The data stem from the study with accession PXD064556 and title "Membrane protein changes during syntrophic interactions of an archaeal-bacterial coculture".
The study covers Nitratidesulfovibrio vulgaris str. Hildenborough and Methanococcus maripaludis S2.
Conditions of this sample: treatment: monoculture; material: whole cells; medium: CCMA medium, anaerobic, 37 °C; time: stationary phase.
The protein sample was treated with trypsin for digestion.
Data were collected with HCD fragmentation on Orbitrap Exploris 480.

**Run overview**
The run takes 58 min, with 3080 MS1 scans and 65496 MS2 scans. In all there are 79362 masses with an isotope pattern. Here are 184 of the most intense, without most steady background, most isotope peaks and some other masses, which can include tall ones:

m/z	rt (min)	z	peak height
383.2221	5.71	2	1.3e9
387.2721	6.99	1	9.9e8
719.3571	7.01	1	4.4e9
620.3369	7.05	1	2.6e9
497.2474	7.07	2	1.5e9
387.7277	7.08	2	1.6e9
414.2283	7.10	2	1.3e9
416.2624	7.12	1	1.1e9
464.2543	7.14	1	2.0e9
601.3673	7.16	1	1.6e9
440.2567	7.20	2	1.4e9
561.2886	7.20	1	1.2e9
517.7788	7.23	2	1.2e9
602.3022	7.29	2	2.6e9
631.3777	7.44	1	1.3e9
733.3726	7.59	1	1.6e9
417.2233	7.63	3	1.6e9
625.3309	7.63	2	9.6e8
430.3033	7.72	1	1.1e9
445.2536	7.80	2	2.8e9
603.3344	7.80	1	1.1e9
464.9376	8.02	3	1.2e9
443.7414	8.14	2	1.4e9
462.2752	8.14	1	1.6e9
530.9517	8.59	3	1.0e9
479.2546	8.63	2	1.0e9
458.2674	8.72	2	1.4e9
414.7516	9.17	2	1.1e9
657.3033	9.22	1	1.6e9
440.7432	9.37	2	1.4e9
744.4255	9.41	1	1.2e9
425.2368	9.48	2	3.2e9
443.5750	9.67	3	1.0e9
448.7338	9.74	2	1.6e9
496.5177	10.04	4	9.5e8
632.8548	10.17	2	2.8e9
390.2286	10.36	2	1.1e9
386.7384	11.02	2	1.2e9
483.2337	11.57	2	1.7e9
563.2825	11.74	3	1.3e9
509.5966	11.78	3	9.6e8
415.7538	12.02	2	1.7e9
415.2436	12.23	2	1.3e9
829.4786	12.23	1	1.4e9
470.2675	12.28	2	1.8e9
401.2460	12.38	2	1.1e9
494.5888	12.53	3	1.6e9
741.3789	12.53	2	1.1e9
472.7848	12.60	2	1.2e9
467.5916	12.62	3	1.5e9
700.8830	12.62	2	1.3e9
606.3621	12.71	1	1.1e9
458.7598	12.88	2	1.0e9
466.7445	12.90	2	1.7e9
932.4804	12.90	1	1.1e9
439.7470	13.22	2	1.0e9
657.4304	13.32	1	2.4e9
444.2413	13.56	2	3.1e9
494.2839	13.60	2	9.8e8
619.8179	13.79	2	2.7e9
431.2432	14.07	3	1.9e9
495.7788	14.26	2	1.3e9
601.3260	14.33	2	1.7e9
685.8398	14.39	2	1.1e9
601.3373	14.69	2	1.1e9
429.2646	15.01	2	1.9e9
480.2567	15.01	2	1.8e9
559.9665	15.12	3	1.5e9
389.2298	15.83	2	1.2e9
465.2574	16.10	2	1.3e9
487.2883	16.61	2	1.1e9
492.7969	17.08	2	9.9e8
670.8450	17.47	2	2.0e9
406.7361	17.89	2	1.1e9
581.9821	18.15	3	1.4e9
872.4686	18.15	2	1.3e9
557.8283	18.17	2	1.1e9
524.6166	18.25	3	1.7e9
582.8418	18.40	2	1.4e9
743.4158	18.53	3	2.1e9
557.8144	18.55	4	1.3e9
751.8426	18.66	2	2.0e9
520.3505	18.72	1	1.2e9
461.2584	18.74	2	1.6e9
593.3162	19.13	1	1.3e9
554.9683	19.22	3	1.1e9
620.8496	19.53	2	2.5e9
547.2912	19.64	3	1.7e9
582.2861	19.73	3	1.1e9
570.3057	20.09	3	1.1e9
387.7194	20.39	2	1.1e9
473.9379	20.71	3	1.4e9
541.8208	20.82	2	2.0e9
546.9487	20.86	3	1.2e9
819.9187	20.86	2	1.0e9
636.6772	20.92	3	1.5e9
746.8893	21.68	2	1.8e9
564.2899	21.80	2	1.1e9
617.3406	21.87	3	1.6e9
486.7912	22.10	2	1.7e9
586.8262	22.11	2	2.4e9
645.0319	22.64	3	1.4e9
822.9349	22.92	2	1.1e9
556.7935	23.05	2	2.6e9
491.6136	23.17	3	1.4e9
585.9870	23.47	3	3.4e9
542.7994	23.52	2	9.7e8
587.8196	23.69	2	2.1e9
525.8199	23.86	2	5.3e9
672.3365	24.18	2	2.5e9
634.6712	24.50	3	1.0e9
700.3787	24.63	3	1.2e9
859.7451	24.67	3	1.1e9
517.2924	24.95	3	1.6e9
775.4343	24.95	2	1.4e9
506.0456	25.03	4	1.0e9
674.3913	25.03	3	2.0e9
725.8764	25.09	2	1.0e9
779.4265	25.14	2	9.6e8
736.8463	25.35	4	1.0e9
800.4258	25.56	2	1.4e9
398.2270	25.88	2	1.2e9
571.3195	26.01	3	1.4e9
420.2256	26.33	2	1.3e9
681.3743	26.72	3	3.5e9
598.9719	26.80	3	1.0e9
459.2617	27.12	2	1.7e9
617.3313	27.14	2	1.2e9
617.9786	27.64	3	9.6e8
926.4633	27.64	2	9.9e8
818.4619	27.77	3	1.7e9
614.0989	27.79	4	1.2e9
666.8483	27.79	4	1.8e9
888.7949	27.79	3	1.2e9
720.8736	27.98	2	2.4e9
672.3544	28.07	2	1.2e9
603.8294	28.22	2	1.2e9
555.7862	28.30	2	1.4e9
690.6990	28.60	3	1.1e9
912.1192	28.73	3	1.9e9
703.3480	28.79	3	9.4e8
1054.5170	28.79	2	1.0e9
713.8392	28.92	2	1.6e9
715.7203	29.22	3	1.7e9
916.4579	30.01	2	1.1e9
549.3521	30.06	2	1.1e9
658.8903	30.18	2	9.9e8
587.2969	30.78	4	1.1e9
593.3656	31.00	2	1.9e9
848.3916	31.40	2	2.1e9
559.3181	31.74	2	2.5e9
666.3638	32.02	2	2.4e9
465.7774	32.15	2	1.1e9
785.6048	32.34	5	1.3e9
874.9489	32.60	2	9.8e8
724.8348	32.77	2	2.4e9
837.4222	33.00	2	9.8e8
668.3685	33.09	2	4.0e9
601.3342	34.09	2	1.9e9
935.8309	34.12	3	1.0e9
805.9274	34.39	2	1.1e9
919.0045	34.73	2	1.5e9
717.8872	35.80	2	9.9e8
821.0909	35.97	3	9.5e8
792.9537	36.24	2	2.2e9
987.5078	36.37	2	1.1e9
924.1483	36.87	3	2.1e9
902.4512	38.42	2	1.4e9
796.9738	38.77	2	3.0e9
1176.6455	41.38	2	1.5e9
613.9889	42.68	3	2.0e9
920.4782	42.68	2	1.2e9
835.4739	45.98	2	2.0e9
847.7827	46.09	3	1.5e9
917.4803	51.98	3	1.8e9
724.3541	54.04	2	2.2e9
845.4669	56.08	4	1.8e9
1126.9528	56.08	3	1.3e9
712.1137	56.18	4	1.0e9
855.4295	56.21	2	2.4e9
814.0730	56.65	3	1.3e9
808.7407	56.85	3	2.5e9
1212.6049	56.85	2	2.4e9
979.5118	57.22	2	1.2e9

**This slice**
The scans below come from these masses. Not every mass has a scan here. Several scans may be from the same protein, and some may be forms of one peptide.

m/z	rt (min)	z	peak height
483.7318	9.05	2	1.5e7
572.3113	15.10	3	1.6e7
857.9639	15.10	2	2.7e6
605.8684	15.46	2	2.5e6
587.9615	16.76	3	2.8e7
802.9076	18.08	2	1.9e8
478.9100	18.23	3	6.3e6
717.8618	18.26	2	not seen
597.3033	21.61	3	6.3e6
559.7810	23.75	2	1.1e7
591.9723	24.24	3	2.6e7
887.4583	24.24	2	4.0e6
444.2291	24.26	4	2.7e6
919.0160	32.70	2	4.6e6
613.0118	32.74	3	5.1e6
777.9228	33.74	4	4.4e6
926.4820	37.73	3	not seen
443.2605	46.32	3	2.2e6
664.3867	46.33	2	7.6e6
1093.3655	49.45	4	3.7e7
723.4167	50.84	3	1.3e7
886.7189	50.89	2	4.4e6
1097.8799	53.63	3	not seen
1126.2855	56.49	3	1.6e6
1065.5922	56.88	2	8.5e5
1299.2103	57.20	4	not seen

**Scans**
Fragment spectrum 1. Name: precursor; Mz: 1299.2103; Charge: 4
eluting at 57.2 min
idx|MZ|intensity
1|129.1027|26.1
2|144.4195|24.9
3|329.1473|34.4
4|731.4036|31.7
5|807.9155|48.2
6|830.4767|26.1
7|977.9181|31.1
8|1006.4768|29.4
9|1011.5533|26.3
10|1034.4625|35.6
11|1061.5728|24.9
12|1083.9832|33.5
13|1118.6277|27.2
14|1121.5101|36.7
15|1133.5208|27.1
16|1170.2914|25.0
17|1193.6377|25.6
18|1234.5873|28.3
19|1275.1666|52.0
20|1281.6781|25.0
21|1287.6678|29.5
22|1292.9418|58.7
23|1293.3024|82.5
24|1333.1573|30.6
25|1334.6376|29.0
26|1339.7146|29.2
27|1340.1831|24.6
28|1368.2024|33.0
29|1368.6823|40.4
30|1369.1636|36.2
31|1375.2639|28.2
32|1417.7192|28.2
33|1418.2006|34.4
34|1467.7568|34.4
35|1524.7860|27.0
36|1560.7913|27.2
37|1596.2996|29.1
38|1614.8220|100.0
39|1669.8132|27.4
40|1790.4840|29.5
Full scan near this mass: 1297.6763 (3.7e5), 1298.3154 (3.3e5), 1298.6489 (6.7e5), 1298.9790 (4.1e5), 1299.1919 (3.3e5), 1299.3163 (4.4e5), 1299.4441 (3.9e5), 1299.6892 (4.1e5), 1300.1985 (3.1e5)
Annotation: -
Interpretation: not identified

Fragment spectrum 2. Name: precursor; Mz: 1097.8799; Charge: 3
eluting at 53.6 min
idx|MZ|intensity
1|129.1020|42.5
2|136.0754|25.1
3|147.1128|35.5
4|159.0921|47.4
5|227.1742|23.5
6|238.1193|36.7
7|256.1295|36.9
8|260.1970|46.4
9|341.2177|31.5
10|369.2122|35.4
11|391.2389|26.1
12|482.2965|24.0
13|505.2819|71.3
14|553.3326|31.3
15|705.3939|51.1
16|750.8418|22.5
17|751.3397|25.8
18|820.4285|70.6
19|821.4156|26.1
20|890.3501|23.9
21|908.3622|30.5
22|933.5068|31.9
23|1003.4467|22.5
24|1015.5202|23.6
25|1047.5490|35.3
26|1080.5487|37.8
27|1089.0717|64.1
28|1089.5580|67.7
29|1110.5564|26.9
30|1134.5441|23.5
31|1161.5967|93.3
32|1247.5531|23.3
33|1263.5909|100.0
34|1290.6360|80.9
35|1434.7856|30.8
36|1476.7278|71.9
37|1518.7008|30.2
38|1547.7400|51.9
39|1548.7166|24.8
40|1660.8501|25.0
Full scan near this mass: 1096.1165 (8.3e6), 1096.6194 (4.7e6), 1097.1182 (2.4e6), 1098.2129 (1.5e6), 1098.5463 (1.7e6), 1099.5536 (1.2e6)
Annotation: 147.1128: y1, 260.1970: y2, 391.2389: y3, 505.2819: y4, 705.3939: y6, 820.4285: y7, 933.5068: y8, 1047.5490: y9, 1161.5967: y10, 1290.6360: y11, 1476.7278: y12, 1547.7400: y13, 1660.8501: y14, 908.3622: b8, 1134.5441: b10, 1263.5909: b11, 1518.7008: b14, 129.1020: y1-H2O, 890.3501: b8-H2O, 1003.4467: b9-H2O, 227.1742: int(IL), 238.1193: int(PSA-H2O), 256.1295: int(PSA), 369.2122: int(PSAI), 482.2965: int(PSAII), 553.3326: int(PSAIIA), 136.0754: imm(Y), 159.0921: imm(W)
Interpretation: IYDEEGNSILEPSAIIAWENNIDSINMLK
Confidence in the match: 0.99
Source protein: Uncharacterized protein (MMP1057, Q6LYD4)

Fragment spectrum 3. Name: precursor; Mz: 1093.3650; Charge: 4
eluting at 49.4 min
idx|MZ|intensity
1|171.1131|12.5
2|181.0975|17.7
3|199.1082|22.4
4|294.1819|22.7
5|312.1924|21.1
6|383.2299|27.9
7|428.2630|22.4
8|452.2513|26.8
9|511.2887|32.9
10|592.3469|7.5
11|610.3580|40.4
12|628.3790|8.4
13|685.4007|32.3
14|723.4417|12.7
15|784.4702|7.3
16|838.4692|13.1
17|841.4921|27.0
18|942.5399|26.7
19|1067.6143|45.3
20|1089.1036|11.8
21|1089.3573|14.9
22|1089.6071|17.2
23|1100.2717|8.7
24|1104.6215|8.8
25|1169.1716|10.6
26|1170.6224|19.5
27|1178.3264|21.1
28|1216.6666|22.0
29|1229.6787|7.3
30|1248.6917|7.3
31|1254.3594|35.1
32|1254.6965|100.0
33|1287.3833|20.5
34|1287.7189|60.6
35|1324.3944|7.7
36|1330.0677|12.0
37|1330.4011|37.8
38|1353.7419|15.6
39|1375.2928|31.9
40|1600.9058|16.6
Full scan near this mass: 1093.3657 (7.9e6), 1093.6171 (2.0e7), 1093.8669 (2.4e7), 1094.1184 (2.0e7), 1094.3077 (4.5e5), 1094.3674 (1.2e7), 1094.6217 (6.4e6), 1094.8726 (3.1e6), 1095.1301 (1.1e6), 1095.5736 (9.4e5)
Annotation: -
Interpretation: unidentified

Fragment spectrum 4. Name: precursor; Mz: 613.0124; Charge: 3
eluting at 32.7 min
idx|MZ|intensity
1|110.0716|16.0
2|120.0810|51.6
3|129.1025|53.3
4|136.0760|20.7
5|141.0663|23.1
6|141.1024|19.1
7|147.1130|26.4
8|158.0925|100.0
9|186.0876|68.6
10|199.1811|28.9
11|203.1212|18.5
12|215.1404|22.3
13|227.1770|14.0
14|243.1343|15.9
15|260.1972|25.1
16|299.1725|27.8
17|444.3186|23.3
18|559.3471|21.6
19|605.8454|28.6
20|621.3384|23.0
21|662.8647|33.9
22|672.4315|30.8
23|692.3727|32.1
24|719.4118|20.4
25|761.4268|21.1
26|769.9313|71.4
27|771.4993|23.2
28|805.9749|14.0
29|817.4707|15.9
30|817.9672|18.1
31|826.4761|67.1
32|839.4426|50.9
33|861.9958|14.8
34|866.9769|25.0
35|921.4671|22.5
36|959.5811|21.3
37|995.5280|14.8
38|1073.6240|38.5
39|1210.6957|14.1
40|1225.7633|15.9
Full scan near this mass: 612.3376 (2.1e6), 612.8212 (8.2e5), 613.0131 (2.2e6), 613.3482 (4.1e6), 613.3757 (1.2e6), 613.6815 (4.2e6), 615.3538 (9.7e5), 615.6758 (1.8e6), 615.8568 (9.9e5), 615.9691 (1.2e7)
Annotation: 147.1130: y1, 260.1972: y2, 444.3186: y4, 559.3471: y5, 672.4315: y6, 771.4993: y7, 959.5811: y9, 1073.6240: y10, 1210.6957: y11, 605.8454: y11²⁺, 662.8647: y12²⁺, 719.4118: y13²⁺, 769.9313: y14²⁺, 826.4761: y15²⁺, 861.9958: y16²⁺, 186.0876: b2, 299.1725: b3, 129.1025: y1-H2O, 761.4268: y14-NH3²⁺, 817.4707: y15-H2O²⁺, 817.9672: y15-NH3²⁺, 158.0925: a2, 199.1811: int(LL-CO), 215.1404: int(LT), 227.1770: int(LL), 110.0716: imm(H)
Interpretation: NALTINHNSTVIDALLK
Confidence in the match: 0.99
Source protein: CBS domain-containing protein (MMP0101, Q6M117)

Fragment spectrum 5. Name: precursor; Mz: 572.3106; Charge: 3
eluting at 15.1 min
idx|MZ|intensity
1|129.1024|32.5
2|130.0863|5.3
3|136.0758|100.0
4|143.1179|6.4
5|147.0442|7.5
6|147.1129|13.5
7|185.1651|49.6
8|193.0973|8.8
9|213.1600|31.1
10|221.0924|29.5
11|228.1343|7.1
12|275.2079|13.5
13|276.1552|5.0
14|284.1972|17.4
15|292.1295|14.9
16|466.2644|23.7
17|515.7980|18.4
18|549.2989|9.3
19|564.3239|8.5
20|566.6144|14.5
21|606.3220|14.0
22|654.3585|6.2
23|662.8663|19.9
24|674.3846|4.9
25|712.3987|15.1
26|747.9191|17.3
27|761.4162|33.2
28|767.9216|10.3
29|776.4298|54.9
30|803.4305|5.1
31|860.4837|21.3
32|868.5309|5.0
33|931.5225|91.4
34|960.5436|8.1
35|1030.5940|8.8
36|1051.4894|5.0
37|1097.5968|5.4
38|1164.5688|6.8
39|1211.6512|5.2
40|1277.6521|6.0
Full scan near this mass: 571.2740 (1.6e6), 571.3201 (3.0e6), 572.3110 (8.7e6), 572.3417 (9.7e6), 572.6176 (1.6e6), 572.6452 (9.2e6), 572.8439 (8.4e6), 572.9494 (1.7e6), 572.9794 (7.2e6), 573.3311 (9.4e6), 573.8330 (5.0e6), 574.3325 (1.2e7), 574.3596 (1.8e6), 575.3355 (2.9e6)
Annotation: 147.1129: y1, 275.2079: y2, 960.5436: y8, 1097.5968: y9, 549.2989: y9²⁺, 606.3220: y10²⁺, 662.8663: y11²⁺, 712.3987: y12²⁺, 747.9191: y13²⁺, 776.4298: y14²⁺, 221.0924: b2, 292.1295: b3, 129.1024: y1-H2O, 130.0863: y1-NH3, 654.3585: y11-NH3²⁺, 767.9216: y14-NH3²⁺, 193.0973: a2, 228.1343: int(LN), 136.0758: imm(Y)
Interpretation: YGAVLNHNSEEIIKK
Confidence in the match: 0.99
Source protein: Conserved hypothetical archaeal protein (MMP1569, Q6LWY5)
Further peaks fit a co-eluting peptide: IVAVSLREEK [z=2] - 213.1600: b2, 276.1552: y2, 284.1972: b3, 674.3846: y5, 761.4162: y6, 860.4837: y7, 868.5309: b8, 931.5225: y8, 1030.5940: y9

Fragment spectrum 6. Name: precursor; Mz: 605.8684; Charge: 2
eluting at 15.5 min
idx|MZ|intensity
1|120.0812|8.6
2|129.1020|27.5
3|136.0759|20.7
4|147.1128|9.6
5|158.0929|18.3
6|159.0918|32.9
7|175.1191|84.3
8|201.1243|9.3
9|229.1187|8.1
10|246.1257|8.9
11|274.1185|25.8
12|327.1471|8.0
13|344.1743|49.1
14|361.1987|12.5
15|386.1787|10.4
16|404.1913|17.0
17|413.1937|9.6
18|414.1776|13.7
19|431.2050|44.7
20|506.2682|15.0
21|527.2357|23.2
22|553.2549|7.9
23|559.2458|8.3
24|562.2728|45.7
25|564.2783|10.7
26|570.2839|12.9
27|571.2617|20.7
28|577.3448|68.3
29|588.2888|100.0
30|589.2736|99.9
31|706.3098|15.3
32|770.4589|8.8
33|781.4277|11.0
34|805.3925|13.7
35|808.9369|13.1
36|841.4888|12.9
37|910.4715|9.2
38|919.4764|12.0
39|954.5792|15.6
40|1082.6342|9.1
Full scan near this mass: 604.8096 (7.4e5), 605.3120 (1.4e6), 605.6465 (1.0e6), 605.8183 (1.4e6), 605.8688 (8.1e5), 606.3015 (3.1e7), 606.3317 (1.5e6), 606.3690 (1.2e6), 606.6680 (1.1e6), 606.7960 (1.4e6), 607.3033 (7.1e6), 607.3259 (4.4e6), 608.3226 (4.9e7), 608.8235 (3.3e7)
Annotation: -
Interpretation: none found

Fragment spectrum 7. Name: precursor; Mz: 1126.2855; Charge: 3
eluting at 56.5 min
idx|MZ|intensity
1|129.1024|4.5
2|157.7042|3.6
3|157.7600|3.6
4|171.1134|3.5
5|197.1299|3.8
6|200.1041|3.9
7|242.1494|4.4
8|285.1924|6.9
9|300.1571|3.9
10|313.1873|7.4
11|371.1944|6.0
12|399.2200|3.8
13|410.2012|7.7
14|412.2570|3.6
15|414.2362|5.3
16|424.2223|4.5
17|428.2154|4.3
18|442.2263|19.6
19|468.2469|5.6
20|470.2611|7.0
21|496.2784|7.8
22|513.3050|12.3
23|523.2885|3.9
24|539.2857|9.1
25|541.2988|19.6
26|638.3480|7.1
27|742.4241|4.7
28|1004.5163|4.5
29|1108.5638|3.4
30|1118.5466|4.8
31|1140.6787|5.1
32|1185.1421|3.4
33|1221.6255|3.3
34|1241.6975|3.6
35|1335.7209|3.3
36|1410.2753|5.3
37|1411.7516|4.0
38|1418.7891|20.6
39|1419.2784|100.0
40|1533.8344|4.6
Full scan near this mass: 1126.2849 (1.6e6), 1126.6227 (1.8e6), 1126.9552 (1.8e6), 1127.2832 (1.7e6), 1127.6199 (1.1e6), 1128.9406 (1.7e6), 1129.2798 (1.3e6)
Annotation: -
Interpretation: unknown
A peptide near this m/z would explain some peaks: AAGLEVPTSAIAVVAEGSADELKDLVEKLNGLKA [z=3] - 200.1041: b3, 313.1873: b4, 442.2263: b5, 541.2988: b6, 638.3480: b7

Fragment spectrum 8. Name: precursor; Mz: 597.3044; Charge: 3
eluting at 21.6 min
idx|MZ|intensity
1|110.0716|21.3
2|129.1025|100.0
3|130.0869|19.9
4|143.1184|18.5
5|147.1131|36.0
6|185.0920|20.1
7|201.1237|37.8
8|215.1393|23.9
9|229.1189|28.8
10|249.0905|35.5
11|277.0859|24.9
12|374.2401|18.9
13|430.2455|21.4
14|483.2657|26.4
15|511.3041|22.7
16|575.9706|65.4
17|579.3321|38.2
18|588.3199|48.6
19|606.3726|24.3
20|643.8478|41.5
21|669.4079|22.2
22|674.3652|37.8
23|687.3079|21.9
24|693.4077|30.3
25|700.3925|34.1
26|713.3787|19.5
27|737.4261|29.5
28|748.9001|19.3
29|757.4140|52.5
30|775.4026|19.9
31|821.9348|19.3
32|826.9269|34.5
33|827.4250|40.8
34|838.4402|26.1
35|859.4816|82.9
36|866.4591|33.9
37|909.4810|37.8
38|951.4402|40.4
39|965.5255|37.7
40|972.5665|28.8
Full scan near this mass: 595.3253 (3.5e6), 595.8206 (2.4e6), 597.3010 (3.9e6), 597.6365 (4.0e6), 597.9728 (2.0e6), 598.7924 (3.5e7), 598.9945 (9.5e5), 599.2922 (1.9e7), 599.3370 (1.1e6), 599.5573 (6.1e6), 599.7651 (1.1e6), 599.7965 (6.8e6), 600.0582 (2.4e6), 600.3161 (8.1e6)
Annotation: 147.1131: y1, 374.2401: y3, 511.3041: y4, 674.3652: y5, 859.4816: y7, 430.2455: y7²⁺, 972.5665: y8, 579.3321: y10²⁺, 643.8478: y11²⁺, 700.3925: y12²⁺, 757.4140: y13²⁺, 821.9348: y14²⁺, 277.0859: b2, 129.1025: y1-H2O, 130.0869: y1-NH3, 748.9001: y13-NH3²⁺, 249.0905: a2, 575.9706: precursor-CH4SO³⁺, 110.0716: imm(H)
Interpretation: M(ox)ENLENALGKYHNIK
Confidence in the match: 0.99
Source protein: CBS domain-containing protein (MMP0101, Q6M117)

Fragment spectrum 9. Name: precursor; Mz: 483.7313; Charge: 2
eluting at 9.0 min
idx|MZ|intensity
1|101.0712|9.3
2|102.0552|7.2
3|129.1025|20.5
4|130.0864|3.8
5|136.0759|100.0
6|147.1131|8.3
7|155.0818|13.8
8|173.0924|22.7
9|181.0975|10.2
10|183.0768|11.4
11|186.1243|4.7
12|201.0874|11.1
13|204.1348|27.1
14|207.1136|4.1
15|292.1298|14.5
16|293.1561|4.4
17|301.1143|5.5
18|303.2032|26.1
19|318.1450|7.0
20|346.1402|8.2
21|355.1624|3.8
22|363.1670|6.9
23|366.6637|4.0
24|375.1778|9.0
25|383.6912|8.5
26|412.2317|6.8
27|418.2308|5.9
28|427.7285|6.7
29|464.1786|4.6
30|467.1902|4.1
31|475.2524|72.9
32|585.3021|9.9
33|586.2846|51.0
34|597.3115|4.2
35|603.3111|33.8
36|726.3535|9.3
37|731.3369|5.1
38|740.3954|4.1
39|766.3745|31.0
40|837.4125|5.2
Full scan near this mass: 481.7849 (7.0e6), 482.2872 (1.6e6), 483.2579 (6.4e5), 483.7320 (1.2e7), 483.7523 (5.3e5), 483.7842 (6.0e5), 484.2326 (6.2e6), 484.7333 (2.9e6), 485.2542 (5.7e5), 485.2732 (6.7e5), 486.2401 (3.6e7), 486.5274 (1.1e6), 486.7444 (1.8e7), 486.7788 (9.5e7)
Annotation: 766.3745: y6, 383.6912: y6²⁺, 837.4125: y7, 201.0874: b2, 318.1450: y5-H2O²⁺, 375.1778: y6-NH3²⁺, 183.0768: b2-H2O, 102.0552: a1, 173.0924: a2, 136.0759: imm(Y)
Interpretation: EAIEEGYR
Confidence in the match: 0.75
Source protein: S-adenosylmethionine:tRNA ribosyltransferase-isomerase (queA, Q725S3, Nitratidesulfovibrio vulgaris), if the peptide is right

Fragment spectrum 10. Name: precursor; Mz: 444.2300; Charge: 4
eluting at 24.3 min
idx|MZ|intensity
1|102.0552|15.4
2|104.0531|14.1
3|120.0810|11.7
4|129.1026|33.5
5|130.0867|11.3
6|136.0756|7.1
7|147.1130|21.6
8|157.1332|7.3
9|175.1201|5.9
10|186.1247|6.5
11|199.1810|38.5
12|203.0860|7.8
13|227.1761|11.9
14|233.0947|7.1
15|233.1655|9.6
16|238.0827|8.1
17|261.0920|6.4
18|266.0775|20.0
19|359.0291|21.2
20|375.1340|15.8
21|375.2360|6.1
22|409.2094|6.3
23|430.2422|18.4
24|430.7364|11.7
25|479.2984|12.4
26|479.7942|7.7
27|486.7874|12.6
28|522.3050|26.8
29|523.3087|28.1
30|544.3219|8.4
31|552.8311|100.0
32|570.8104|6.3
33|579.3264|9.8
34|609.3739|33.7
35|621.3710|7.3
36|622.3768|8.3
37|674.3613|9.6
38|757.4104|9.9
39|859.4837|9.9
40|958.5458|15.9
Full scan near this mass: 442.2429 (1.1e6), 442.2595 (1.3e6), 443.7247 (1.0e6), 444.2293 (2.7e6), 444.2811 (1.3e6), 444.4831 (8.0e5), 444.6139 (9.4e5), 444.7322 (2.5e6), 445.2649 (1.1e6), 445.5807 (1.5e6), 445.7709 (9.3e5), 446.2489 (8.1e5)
Relative to scan 8, the neutral mass is about 16.00 Da lighter. Recurring here: scan 8's y1, y5, y7, y7²⁺, y10²⁺ and y13²⁺. Shifted by that mass: that scan's b2 to 261.0920.
Annotation: 147.1130: y1, 674.3613: y5, 859.4837: y7, 430.2422: y7²⁺, 486.7874: y8²⁺, 522.3050: y9²⁺, 579.3264: y10²⁺, 757.4104: y13²⁺, 261.0920: b2, 375.1340: b3, 129.1026: y1-H2O, 130.0867: y1-NH3, 570.8104: y10-NH3²⁺, 233.0947: a2, 102.0552: imm(E), 104.0531: imm(M), 136.0756: imm(Y)
Interpretation: MENLENALGKYHNIK
Confidence in the match: 0.99
Source protein: CBS domain-containing protein (MMP0101, Q6M117)

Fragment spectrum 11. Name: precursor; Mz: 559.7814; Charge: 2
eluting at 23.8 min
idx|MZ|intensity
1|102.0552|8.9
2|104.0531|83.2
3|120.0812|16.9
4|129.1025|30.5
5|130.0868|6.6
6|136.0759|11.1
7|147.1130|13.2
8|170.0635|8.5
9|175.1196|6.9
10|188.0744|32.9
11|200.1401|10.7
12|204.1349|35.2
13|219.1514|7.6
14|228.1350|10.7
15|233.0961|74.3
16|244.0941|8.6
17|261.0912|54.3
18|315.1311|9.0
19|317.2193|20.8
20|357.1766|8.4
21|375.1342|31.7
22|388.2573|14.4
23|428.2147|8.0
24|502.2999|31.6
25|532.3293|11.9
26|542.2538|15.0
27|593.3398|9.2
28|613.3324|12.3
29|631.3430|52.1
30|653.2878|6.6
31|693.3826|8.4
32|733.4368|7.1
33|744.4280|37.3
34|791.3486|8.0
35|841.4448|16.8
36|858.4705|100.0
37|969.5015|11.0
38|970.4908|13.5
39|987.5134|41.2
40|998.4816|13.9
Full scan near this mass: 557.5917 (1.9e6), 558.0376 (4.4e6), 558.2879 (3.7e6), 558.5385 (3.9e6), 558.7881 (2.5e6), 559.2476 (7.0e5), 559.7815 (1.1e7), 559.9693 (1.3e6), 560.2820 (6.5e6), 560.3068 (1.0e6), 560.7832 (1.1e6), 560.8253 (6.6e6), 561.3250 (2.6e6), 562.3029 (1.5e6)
Compared with scan 10, this peptide measures about 655.34 Da lighter. Shared peaks include that scan's b2, b3 and y1. Moved by the same mass: that scan's y7 to 204.1349 (y2 here).
Annotation: 147.1130: y1, 204.1349: y2, 317.2193: y3, 388.2573: y4, 502.2999: y5, 631.3430: y6, 744.4280: y7, 858.4705: y8, 987.5134: y9, 261.0912: b2, 375.1342: b3, 129.1025: y1-H2O, 130.0868: y1-NH3, 613.3324: y6-H2O, 841.4448: y8-NH3, 969.5015: y9-H2O, 970.4908: y9-NH3, 233.0961: a2, 200.1401: int(NL-CO), 228.1350: int(NL), 244.0941: int(EN), 315.1311: int(ENA), 357.1766: int(ENL), 428.2147: int(LENA), 102.0552: imm(E), 104.0531: imm(M)
Interpretation: MENLENALGK
Confidence in the match: 0.99
Source protein: CBS domain-containing protein (MMP0101, Q6M117)

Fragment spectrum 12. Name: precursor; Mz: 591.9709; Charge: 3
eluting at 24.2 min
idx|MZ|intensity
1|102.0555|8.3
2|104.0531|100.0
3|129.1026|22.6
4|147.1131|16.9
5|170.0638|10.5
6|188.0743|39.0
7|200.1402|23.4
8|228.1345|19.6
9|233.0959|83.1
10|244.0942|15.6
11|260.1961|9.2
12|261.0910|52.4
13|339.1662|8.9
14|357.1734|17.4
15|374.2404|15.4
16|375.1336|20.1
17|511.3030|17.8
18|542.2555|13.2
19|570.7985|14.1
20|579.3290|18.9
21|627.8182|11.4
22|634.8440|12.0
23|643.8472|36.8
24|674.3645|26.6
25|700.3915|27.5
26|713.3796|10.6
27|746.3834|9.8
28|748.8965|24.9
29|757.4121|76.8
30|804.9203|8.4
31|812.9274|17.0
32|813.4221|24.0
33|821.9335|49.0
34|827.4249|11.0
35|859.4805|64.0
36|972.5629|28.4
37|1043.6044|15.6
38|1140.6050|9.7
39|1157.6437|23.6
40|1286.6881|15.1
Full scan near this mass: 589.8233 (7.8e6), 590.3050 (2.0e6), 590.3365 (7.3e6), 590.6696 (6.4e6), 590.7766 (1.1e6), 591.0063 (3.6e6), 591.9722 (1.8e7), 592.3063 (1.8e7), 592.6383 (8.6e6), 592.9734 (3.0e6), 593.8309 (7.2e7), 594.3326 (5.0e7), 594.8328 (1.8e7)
Same neutral mass as scan 10, at another charge and at about the same time. Recurring here: that scan's b2, b3, y1, y5, y7, y10²⁺ and y13²⁺.
Annotation: 147.1131: y1, 260.1961: y2, 374.2404: y3, 511.3030: y4, 674.3645: y5, 859.4805: y7, 972.5629: y8, 1043.6044: y9, 1157.6437: y10, 579.3290: y10²⁺, 1286.6881: y11, 643.8472: y11²⁺, 700.3915: y12²⁺, 757.4121: y13²⁺, 821.9335: y14²⁺, 261.0910: b2, 375.1336: b3, 129.1026: y1-H2O, 634.8440: y11-H2O²⁺, 748.8965: y13-NH3²⁺, 812.9274: y14-H2O²⁺, 813.4221: y14-NH3²⁺, 233.0959: a2, 200.1402: int(NL-CO), 228.1345: int(NL), 244.0942: int(EN), 102.0555: imm(E), 104.0531: imm(M)
Interpretation: MENLENALGKYHNIK
Confidence in the match: 0.99
Source protein: CBS domain-containing protein (MMP0101, Q6M117)

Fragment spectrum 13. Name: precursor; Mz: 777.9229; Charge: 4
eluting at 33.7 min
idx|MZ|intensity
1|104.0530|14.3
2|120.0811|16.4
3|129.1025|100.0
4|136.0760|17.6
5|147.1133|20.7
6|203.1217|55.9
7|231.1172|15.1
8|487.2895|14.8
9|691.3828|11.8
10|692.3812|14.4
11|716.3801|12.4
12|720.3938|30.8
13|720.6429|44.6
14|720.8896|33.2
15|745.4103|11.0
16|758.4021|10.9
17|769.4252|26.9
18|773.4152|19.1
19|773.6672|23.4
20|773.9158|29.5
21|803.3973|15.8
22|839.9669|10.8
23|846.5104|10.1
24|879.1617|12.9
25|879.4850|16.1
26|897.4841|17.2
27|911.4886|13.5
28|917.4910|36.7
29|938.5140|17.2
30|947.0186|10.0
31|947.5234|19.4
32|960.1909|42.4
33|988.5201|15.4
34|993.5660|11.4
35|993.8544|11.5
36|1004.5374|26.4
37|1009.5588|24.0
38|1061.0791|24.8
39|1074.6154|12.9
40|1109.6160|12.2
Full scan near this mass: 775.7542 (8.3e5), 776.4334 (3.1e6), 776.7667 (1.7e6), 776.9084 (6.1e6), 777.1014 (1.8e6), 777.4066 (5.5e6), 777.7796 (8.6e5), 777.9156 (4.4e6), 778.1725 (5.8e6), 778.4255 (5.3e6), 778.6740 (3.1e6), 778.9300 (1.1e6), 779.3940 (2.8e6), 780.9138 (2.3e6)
Annotation: -
Interpretation: unassigned

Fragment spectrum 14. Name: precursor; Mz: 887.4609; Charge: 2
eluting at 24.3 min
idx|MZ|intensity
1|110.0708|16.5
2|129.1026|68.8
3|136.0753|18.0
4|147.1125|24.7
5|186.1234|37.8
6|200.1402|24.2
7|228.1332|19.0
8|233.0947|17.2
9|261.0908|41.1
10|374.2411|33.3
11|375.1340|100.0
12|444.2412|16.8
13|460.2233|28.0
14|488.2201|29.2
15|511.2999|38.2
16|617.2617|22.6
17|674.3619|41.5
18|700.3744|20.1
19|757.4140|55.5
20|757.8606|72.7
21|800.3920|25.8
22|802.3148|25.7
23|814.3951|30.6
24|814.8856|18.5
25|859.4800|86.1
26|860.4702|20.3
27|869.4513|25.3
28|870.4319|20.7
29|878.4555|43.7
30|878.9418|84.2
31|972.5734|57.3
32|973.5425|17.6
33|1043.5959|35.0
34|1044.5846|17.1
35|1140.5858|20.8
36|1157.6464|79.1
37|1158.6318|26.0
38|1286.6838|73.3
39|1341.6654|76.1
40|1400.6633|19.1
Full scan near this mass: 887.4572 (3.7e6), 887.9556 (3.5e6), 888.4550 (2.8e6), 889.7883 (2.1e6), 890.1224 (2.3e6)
Same neutral mass as scan 10, in a different charge state and at about the same time. Recurring here: scan 10's b2, b3, y1, y5, y7 and y13²⁺.
Annotation: 147.1125: y1, 374.2411: y3, 511.2999: y4, 674.3619: y5, 859.4800: y7, 972.5734: y8, 1043.5959: y9, 1157.6464: y10, 1286.6838: y11, 757.4140: y13²⁺, 261.0908: b2, 375.1340: b3, 488.2201: b4, 617.2617: b5, 1400.6633: b12, 757.8606: b13²⁺, 814.3951: b14²⁺, 129.1026: y1-H2O, 233.0947: a2, 460.2233: a4, 878.4555: precursor-H2O²⁺, 878.9418: precursor-NH3²⁺, 186.1234: int(GK), 200.1402: int(NL-CO), 228.1332: int(NL), 110.0708: imm(H), 136.0753: imm(Y)
Interpretation: MENLENALGKYHNIK
Confidence in the match: 0.90
Source protein: CBS domain-containing protein (MMP0101, Q6M117)

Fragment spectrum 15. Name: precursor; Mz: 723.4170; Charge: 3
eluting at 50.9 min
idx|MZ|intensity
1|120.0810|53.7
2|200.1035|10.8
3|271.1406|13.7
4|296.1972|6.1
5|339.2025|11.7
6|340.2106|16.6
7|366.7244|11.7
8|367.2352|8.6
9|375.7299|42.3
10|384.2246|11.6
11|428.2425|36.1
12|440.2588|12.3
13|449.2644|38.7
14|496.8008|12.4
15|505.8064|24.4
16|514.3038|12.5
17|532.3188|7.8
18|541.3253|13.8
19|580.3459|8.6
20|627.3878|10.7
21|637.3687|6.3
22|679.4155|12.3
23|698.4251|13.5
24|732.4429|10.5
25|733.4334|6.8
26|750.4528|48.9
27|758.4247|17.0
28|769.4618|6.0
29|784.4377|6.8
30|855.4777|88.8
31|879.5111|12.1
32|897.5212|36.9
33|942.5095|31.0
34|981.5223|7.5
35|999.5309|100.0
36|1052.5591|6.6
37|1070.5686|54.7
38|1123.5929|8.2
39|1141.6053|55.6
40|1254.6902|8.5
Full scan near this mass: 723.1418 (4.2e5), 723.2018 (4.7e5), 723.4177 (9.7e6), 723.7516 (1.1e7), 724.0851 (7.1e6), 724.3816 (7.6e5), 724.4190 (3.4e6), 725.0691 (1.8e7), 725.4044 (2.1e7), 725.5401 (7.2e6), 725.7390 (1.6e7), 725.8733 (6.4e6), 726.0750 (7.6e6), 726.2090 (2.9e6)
Annotation: -
Interpretation: unknown

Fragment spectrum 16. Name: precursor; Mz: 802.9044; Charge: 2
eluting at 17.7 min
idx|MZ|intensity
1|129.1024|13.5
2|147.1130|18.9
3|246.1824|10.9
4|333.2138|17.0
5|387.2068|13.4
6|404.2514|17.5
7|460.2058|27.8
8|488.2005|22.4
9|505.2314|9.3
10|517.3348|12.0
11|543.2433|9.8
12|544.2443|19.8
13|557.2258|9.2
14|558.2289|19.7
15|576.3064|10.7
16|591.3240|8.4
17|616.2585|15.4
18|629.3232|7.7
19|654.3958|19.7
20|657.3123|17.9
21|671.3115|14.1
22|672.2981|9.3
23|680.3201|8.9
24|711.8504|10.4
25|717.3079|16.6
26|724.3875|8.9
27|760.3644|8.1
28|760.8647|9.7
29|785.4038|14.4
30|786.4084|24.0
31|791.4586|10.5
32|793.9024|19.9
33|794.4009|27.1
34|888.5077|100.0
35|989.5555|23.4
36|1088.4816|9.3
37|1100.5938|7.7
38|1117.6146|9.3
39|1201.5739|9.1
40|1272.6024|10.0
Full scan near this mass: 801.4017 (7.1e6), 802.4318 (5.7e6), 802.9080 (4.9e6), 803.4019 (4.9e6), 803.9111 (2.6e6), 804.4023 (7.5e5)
Annotation: -
Interpretation: no peptide assigned

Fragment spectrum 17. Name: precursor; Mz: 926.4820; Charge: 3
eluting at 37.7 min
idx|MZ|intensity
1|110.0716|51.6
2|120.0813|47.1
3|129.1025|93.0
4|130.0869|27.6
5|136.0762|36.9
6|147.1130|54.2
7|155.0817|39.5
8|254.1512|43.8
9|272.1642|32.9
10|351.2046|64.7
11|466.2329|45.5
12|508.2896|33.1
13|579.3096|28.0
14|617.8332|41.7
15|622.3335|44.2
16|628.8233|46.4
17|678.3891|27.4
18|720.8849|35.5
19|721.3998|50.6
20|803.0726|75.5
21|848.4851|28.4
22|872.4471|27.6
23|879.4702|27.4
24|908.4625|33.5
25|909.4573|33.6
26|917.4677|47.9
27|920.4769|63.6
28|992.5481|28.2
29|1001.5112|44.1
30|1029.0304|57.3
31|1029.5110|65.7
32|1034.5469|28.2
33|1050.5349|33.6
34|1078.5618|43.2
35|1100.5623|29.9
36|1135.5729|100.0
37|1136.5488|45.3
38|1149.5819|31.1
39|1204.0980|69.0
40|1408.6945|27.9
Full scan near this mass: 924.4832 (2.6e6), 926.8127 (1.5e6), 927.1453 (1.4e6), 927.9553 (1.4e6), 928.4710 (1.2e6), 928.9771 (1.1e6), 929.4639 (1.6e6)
Annotation: -
Interpretation: no reliable match

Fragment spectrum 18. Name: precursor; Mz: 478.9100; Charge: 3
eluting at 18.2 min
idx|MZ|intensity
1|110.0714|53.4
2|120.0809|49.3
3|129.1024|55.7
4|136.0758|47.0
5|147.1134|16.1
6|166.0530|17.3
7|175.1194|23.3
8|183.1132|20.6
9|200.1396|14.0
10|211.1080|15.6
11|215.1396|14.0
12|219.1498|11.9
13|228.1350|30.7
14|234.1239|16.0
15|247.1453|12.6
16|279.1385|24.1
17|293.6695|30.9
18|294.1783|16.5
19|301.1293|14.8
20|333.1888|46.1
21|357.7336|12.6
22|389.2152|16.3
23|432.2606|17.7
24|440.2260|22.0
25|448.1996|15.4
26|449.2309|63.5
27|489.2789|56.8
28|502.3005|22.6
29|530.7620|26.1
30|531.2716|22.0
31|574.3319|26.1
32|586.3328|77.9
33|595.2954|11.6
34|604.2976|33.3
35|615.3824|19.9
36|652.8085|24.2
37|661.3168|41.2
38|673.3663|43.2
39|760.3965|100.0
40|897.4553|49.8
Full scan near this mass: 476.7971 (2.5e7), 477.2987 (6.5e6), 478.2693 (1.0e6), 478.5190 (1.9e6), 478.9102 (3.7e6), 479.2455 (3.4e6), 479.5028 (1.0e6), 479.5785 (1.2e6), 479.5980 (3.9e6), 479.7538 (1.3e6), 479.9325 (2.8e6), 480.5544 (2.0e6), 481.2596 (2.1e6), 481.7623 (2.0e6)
Annotation: 175.1194: y1, 333.1888: y3, 432.2606: y4, 489.2789: y5, 586.3328: y6, 293.6695: y6²⁺, 673.3663: y7, 760.3965: y8, 897.4553: y9, 449.2309: y9²⁺, 530.7620: y10²⁺, 604.2976: y11²⁺, 661.3168: y12²⁺, 228.1350: b2, 440.2260: y9-H2O²⁺, 595.2954: y11-H2O²⁺, 652.8085: y12-NH3²⁺, 211.1080: b2-NH3, 200.1396: a2, 301.1293: int(YH), 448.1996: int(FYH), 110.0714: imm(H), 120.0809: imm(F), 136.0758: imm(Y)
Interpretation: LNFYHSSPGVGTR
Confidence in the match: 0.99
Source protein: Uncharacterized protein (MMP1057, Q6LYD4)

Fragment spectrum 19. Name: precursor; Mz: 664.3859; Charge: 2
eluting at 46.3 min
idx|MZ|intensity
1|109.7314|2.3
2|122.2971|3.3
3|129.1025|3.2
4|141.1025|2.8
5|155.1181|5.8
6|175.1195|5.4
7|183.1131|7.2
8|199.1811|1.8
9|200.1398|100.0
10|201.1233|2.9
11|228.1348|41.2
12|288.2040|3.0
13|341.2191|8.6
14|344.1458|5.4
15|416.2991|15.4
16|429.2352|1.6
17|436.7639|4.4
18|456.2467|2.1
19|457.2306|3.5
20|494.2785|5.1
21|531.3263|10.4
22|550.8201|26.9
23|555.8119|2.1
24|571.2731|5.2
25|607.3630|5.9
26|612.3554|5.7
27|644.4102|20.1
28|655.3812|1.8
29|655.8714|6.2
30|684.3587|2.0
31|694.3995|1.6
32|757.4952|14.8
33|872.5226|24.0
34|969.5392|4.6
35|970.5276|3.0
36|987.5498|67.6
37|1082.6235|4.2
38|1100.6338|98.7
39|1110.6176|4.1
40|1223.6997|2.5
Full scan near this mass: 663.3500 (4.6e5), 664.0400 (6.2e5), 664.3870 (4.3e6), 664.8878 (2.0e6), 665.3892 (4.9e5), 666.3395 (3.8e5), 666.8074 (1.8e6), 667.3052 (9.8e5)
Annotation: 175.1195: y1, 288.2040: y2, 416.2991: y3, 531.3263: y4, 644.4102: y5, 757.4952: y6, 872.5226: y7, 436.7639: y7²⁺, 987.5498: y8, 494.2785: y8²⁺, 1100.6338: y9, 550.8201: y9²⁺, 607.3630: y10²⁺, 228.1348: b2, 341.2191: b3, 456.2467: b4, 571.2731: b5, 684.3587: b6, 969.5392: y8-H2O, 970.5276: y8-NH3, 1082.6235: y9-H2O, 200.1398: a2, 655.3812: precursor-H2O²⁺, 655.8714: precursor-NH3²⁺, 344.1458: int(LDD), 457.2306: int(ILDD)
Interpretation: NILDDIIDKIR
Confidence in the match: 0.99
Source protein: Uncharacterized protein (MMP1057, Q6LYD4)

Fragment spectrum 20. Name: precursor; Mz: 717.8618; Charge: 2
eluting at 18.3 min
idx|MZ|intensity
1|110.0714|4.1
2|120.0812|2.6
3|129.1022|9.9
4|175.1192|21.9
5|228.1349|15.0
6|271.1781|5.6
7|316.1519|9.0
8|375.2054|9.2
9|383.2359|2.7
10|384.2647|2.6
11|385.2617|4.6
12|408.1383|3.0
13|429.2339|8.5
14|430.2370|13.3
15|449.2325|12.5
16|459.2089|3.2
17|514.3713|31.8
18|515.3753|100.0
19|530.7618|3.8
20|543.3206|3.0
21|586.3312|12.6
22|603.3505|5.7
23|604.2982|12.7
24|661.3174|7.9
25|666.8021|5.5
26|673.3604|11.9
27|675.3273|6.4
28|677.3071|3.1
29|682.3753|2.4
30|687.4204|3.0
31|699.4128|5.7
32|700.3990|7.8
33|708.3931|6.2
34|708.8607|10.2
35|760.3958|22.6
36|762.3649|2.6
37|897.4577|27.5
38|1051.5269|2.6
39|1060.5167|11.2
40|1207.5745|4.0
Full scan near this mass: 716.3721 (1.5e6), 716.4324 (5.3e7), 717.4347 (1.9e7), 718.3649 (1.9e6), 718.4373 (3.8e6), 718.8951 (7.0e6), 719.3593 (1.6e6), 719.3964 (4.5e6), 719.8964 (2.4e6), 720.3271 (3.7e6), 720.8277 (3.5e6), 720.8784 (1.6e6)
Same neutral mass as scan 18, in a different charge state and at about the same time. Shared peaks include that scan's y6, y7, y8, y9, y9²⁺, y10²⁺, y11²⁺ and y12²⁺.
Annotation: 175.1192: y1, 586.3312: y6, 673.3604: y7, 760.3958: y8, 897.4577: y9, 449.2325: y9²⁺, 1060.5167: y10, 530.7618: y10²⁺, 1207.5745: y11, 604.2982: y11²⁺, 661.3174: y12²⁺, 228.1349: b2, 375.2054: b3, 675.3273: b5, 762.3649: b6, 708.8607: precursor-H2O²⁺, 110.0714: imm(H), 120.0812: imm(F)
Interpretation: LNFYHSSPGVGTR
Confidence in the match: 0.99
Source protein: Uncharacterized protein (MMP1057, Q6LYD4)

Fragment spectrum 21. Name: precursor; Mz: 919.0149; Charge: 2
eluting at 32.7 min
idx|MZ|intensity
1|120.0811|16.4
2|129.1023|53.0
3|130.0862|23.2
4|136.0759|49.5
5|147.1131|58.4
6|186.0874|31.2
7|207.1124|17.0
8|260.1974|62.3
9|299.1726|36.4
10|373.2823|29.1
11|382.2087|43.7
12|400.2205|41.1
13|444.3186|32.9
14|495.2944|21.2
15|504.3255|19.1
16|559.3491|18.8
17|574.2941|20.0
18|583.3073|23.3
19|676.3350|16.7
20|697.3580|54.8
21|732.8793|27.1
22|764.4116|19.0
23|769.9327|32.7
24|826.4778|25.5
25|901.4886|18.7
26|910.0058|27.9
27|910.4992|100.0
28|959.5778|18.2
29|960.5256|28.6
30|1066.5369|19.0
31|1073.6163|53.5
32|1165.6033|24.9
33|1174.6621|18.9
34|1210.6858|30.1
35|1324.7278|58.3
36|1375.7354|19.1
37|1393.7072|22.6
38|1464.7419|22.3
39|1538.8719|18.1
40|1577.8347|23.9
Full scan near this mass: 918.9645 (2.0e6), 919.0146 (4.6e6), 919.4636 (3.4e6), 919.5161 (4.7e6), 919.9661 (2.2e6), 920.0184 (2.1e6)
The same neutral mass as scan 4, at another charge and at about the same time. Shared peaks include scan 4's y2, y4, y5, y9, y10, y11, y14²⁺ and y15²⁺.
Annotation: 147.1131: y1, 260.1974: y2, 373.2823: y3, 444.3186: y4, 559.3491: y5, 959.5778: y9, 1073.6163: y10, 1210.6858: y11, 1324.7278: y12, 1538.8719: y14, 769.9327: y14²⁺, 826.4778: y15²⁺, 186.0874: b2, 299.1726: b3, 400.2205: b4, 764.4116: b7, 1066.5369: b10, 1165.6033: b11, 583.3073: b11²⁺, 1393.7072: b13, 697.3580: b13²⁺, 1464.7419: b14, 732.8793: b14²⁺, 1577.8347: b15, 129.1023: y1-H2O, 130.0862: y1-NH3, 382.2087: b4-H2O, 495.2944: b5-H2O, 574.2941: b11-H2O²⁺, 910.0058: precursor-H2O²⁺, 910.4992: precursor-NH3²⁺
Interpretation: NALTINHNSTVIDALLK
Confidence in the match: 0.99
Source protein: CBS domain-containing protein (MMP0101, Q6M117)

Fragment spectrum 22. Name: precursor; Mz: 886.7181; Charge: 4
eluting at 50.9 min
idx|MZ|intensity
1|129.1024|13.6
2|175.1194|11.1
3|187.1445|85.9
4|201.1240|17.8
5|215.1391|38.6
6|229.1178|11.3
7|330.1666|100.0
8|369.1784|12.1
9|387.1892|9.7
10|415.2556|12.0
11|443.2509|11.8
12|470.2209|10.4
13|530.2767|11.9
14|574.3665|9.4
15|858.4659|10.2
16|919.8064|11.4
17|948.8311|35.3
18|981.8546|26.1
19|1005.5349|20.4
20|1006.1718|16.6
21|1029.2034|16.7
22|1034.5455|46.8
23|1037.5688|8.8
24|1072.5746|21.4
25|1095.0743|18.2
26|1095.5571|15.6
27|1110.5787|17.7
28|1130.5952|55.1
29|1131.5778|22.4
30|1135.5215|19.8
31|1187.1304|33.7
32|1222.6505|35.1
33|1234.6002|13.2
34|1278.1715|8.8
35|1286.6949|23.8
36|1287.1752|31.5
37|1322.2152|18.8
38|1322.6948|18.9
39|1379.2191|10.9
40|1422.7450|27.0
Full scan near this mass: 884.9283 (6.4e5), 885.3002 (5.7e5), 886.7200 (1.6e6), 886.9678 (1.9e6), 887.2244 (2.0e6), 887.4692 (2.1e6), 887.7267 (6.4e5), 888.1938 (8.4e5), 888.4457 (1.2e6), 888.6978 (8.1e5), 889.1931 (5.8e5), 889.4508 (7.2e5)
Annotation: -
Interpretation: none found

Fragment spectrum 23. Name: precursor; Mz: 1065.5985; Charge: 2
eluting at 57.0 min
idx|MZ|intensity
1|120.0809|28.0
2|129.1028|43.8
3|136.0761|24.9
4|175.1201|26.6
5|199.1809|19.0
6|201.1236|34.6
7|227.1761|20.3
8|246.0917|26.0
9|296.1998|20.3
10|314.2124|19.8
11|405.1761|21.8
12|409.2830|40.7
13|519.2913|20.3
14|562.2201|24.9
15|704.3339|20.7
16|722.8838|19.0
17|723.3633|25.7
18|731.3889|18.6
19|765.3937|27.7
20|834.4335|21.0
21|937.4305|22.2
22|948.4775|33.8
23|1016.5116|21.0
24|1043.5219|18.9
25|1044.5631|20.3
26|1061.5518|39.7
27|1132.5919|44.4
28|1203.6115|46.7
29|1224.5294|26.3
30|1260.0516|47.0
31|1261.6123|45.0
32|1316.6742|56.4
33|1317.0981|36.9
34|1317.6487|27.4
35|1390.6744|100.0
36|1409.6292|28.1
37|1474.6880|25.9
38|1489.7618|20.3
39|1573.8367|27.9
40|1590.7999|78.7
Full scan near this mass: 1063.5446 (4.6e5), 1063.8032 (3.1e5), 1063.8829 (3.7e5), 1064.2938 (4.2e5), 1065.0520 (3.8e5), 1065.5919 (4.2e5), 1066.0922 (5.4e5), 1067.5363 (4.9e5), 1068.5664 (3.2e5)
Annotation: 175.1201: y1, 519.2913: y5, 834.4335: y8, 948.4775: y9, 1061.5518: y10, 1132.5919: y11, 1390.6744: y13, 1489.7618: y14, 1590.7999: y15, 227.1761: b2, 314.2124: b3, 296.1998: b3-H2O, 409.2830: b4-H2O, 199.1809: a2
Interpretation: LISIITVEEALNSEVSGTVR
Confidence in the match: 0.90
Source protein: Conserved hypothetical archaeal protein (MMP1569, Q6LWY5)

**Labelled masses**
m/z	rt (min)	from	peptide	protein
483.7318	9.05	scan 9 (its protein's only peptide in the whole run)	EAIEEGYR (uncertain)	queA, if the peptide is right (rests on one peptide)
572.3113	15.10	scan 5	YGAVLNHNSEEIIKK	Conserved hypothetical archaeal protein (Q6LWY5)
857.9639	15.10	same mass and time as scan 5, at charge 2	YGAVLNHNSEEIIKK	Conserved hypothetical archaeal protein (Q6LWY5)
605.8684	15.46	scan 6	no label	-
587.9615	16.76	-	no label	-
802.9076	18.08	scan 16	no label	-
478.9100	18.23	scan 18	LNFYHSSPGVGTR	Uncharacterized protein (Q6LYD4)
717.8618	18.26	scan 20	LNFYHSSPGVGTR	Uncharacterized protein (Q6LYD4)
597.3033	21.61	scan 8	M(ox)ENLENALGKYHNIK	CBS domain-containing protein (Q6M117)
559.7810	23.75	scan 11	MENLENALGK	CBS domain-containing protein (Q6M117)
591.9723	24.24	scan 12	MENLENALGKYHNIK	CBS domain-containing protein (Q6M117)
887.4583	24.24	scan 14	MENLENALGKYHNIK	CBS domain-containing protein (Q6M117)
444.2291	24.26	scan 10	MENLENALGKYHNIK	CBS domain-containing protein (Q6M117)
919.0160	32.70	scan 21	NALTINHNSTVIDALLK	CBS domain-containing protein (Q6M117)
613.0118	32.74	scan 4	NALTINHNSTVIDALLK	CBS domain-containing protein (Q6M117)
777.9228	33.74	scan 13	no label	-
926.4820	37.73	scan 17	no label	-
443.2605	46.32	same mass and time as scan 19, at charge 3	NILDDIIDKIR	Uncharacterized protein (Q6LYD4)
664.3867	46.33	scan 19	NILDDIIDKIR	Uncharacterized protein (Q6LYD4)
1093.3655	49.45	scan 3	no label	-
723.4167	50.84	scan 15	no label	-
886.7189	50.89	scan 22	no label	-
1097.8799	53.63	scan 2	IYDEEGNSILEPSAIIAWENNIDSINMLK	Uncharacterized protein (Q6LYD4)
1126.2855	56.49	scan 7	no label	-
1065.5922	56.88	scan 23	LISIITVEEALNSEVSGTVR	Conserved hypothetical archaeal protein (Q6LWY5)
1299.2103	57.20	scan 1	no label	-

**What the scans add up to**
- Scans 2, 18, 19 and 20: 3 peptides of Uncharacterized protein (MMP1057, Q6LYD4). These scans cover residues 7-17, 61-73 and 143-171 of its 353 residues.
- Scans 4, 8, 10, 11, 12, 14 and 21: 3 peptides of CBS domain-containing protein (MMP0101, Q6M117). These scans cover residues 1-15 and 106-122 of its 161 residues.
- Scans 5 and 23: 2 peptides of Conserved hypothetical archaeal protein (MMP1569, Q6LWY5). These scans cover residues 34-53 and 101-115 of its 128 residues.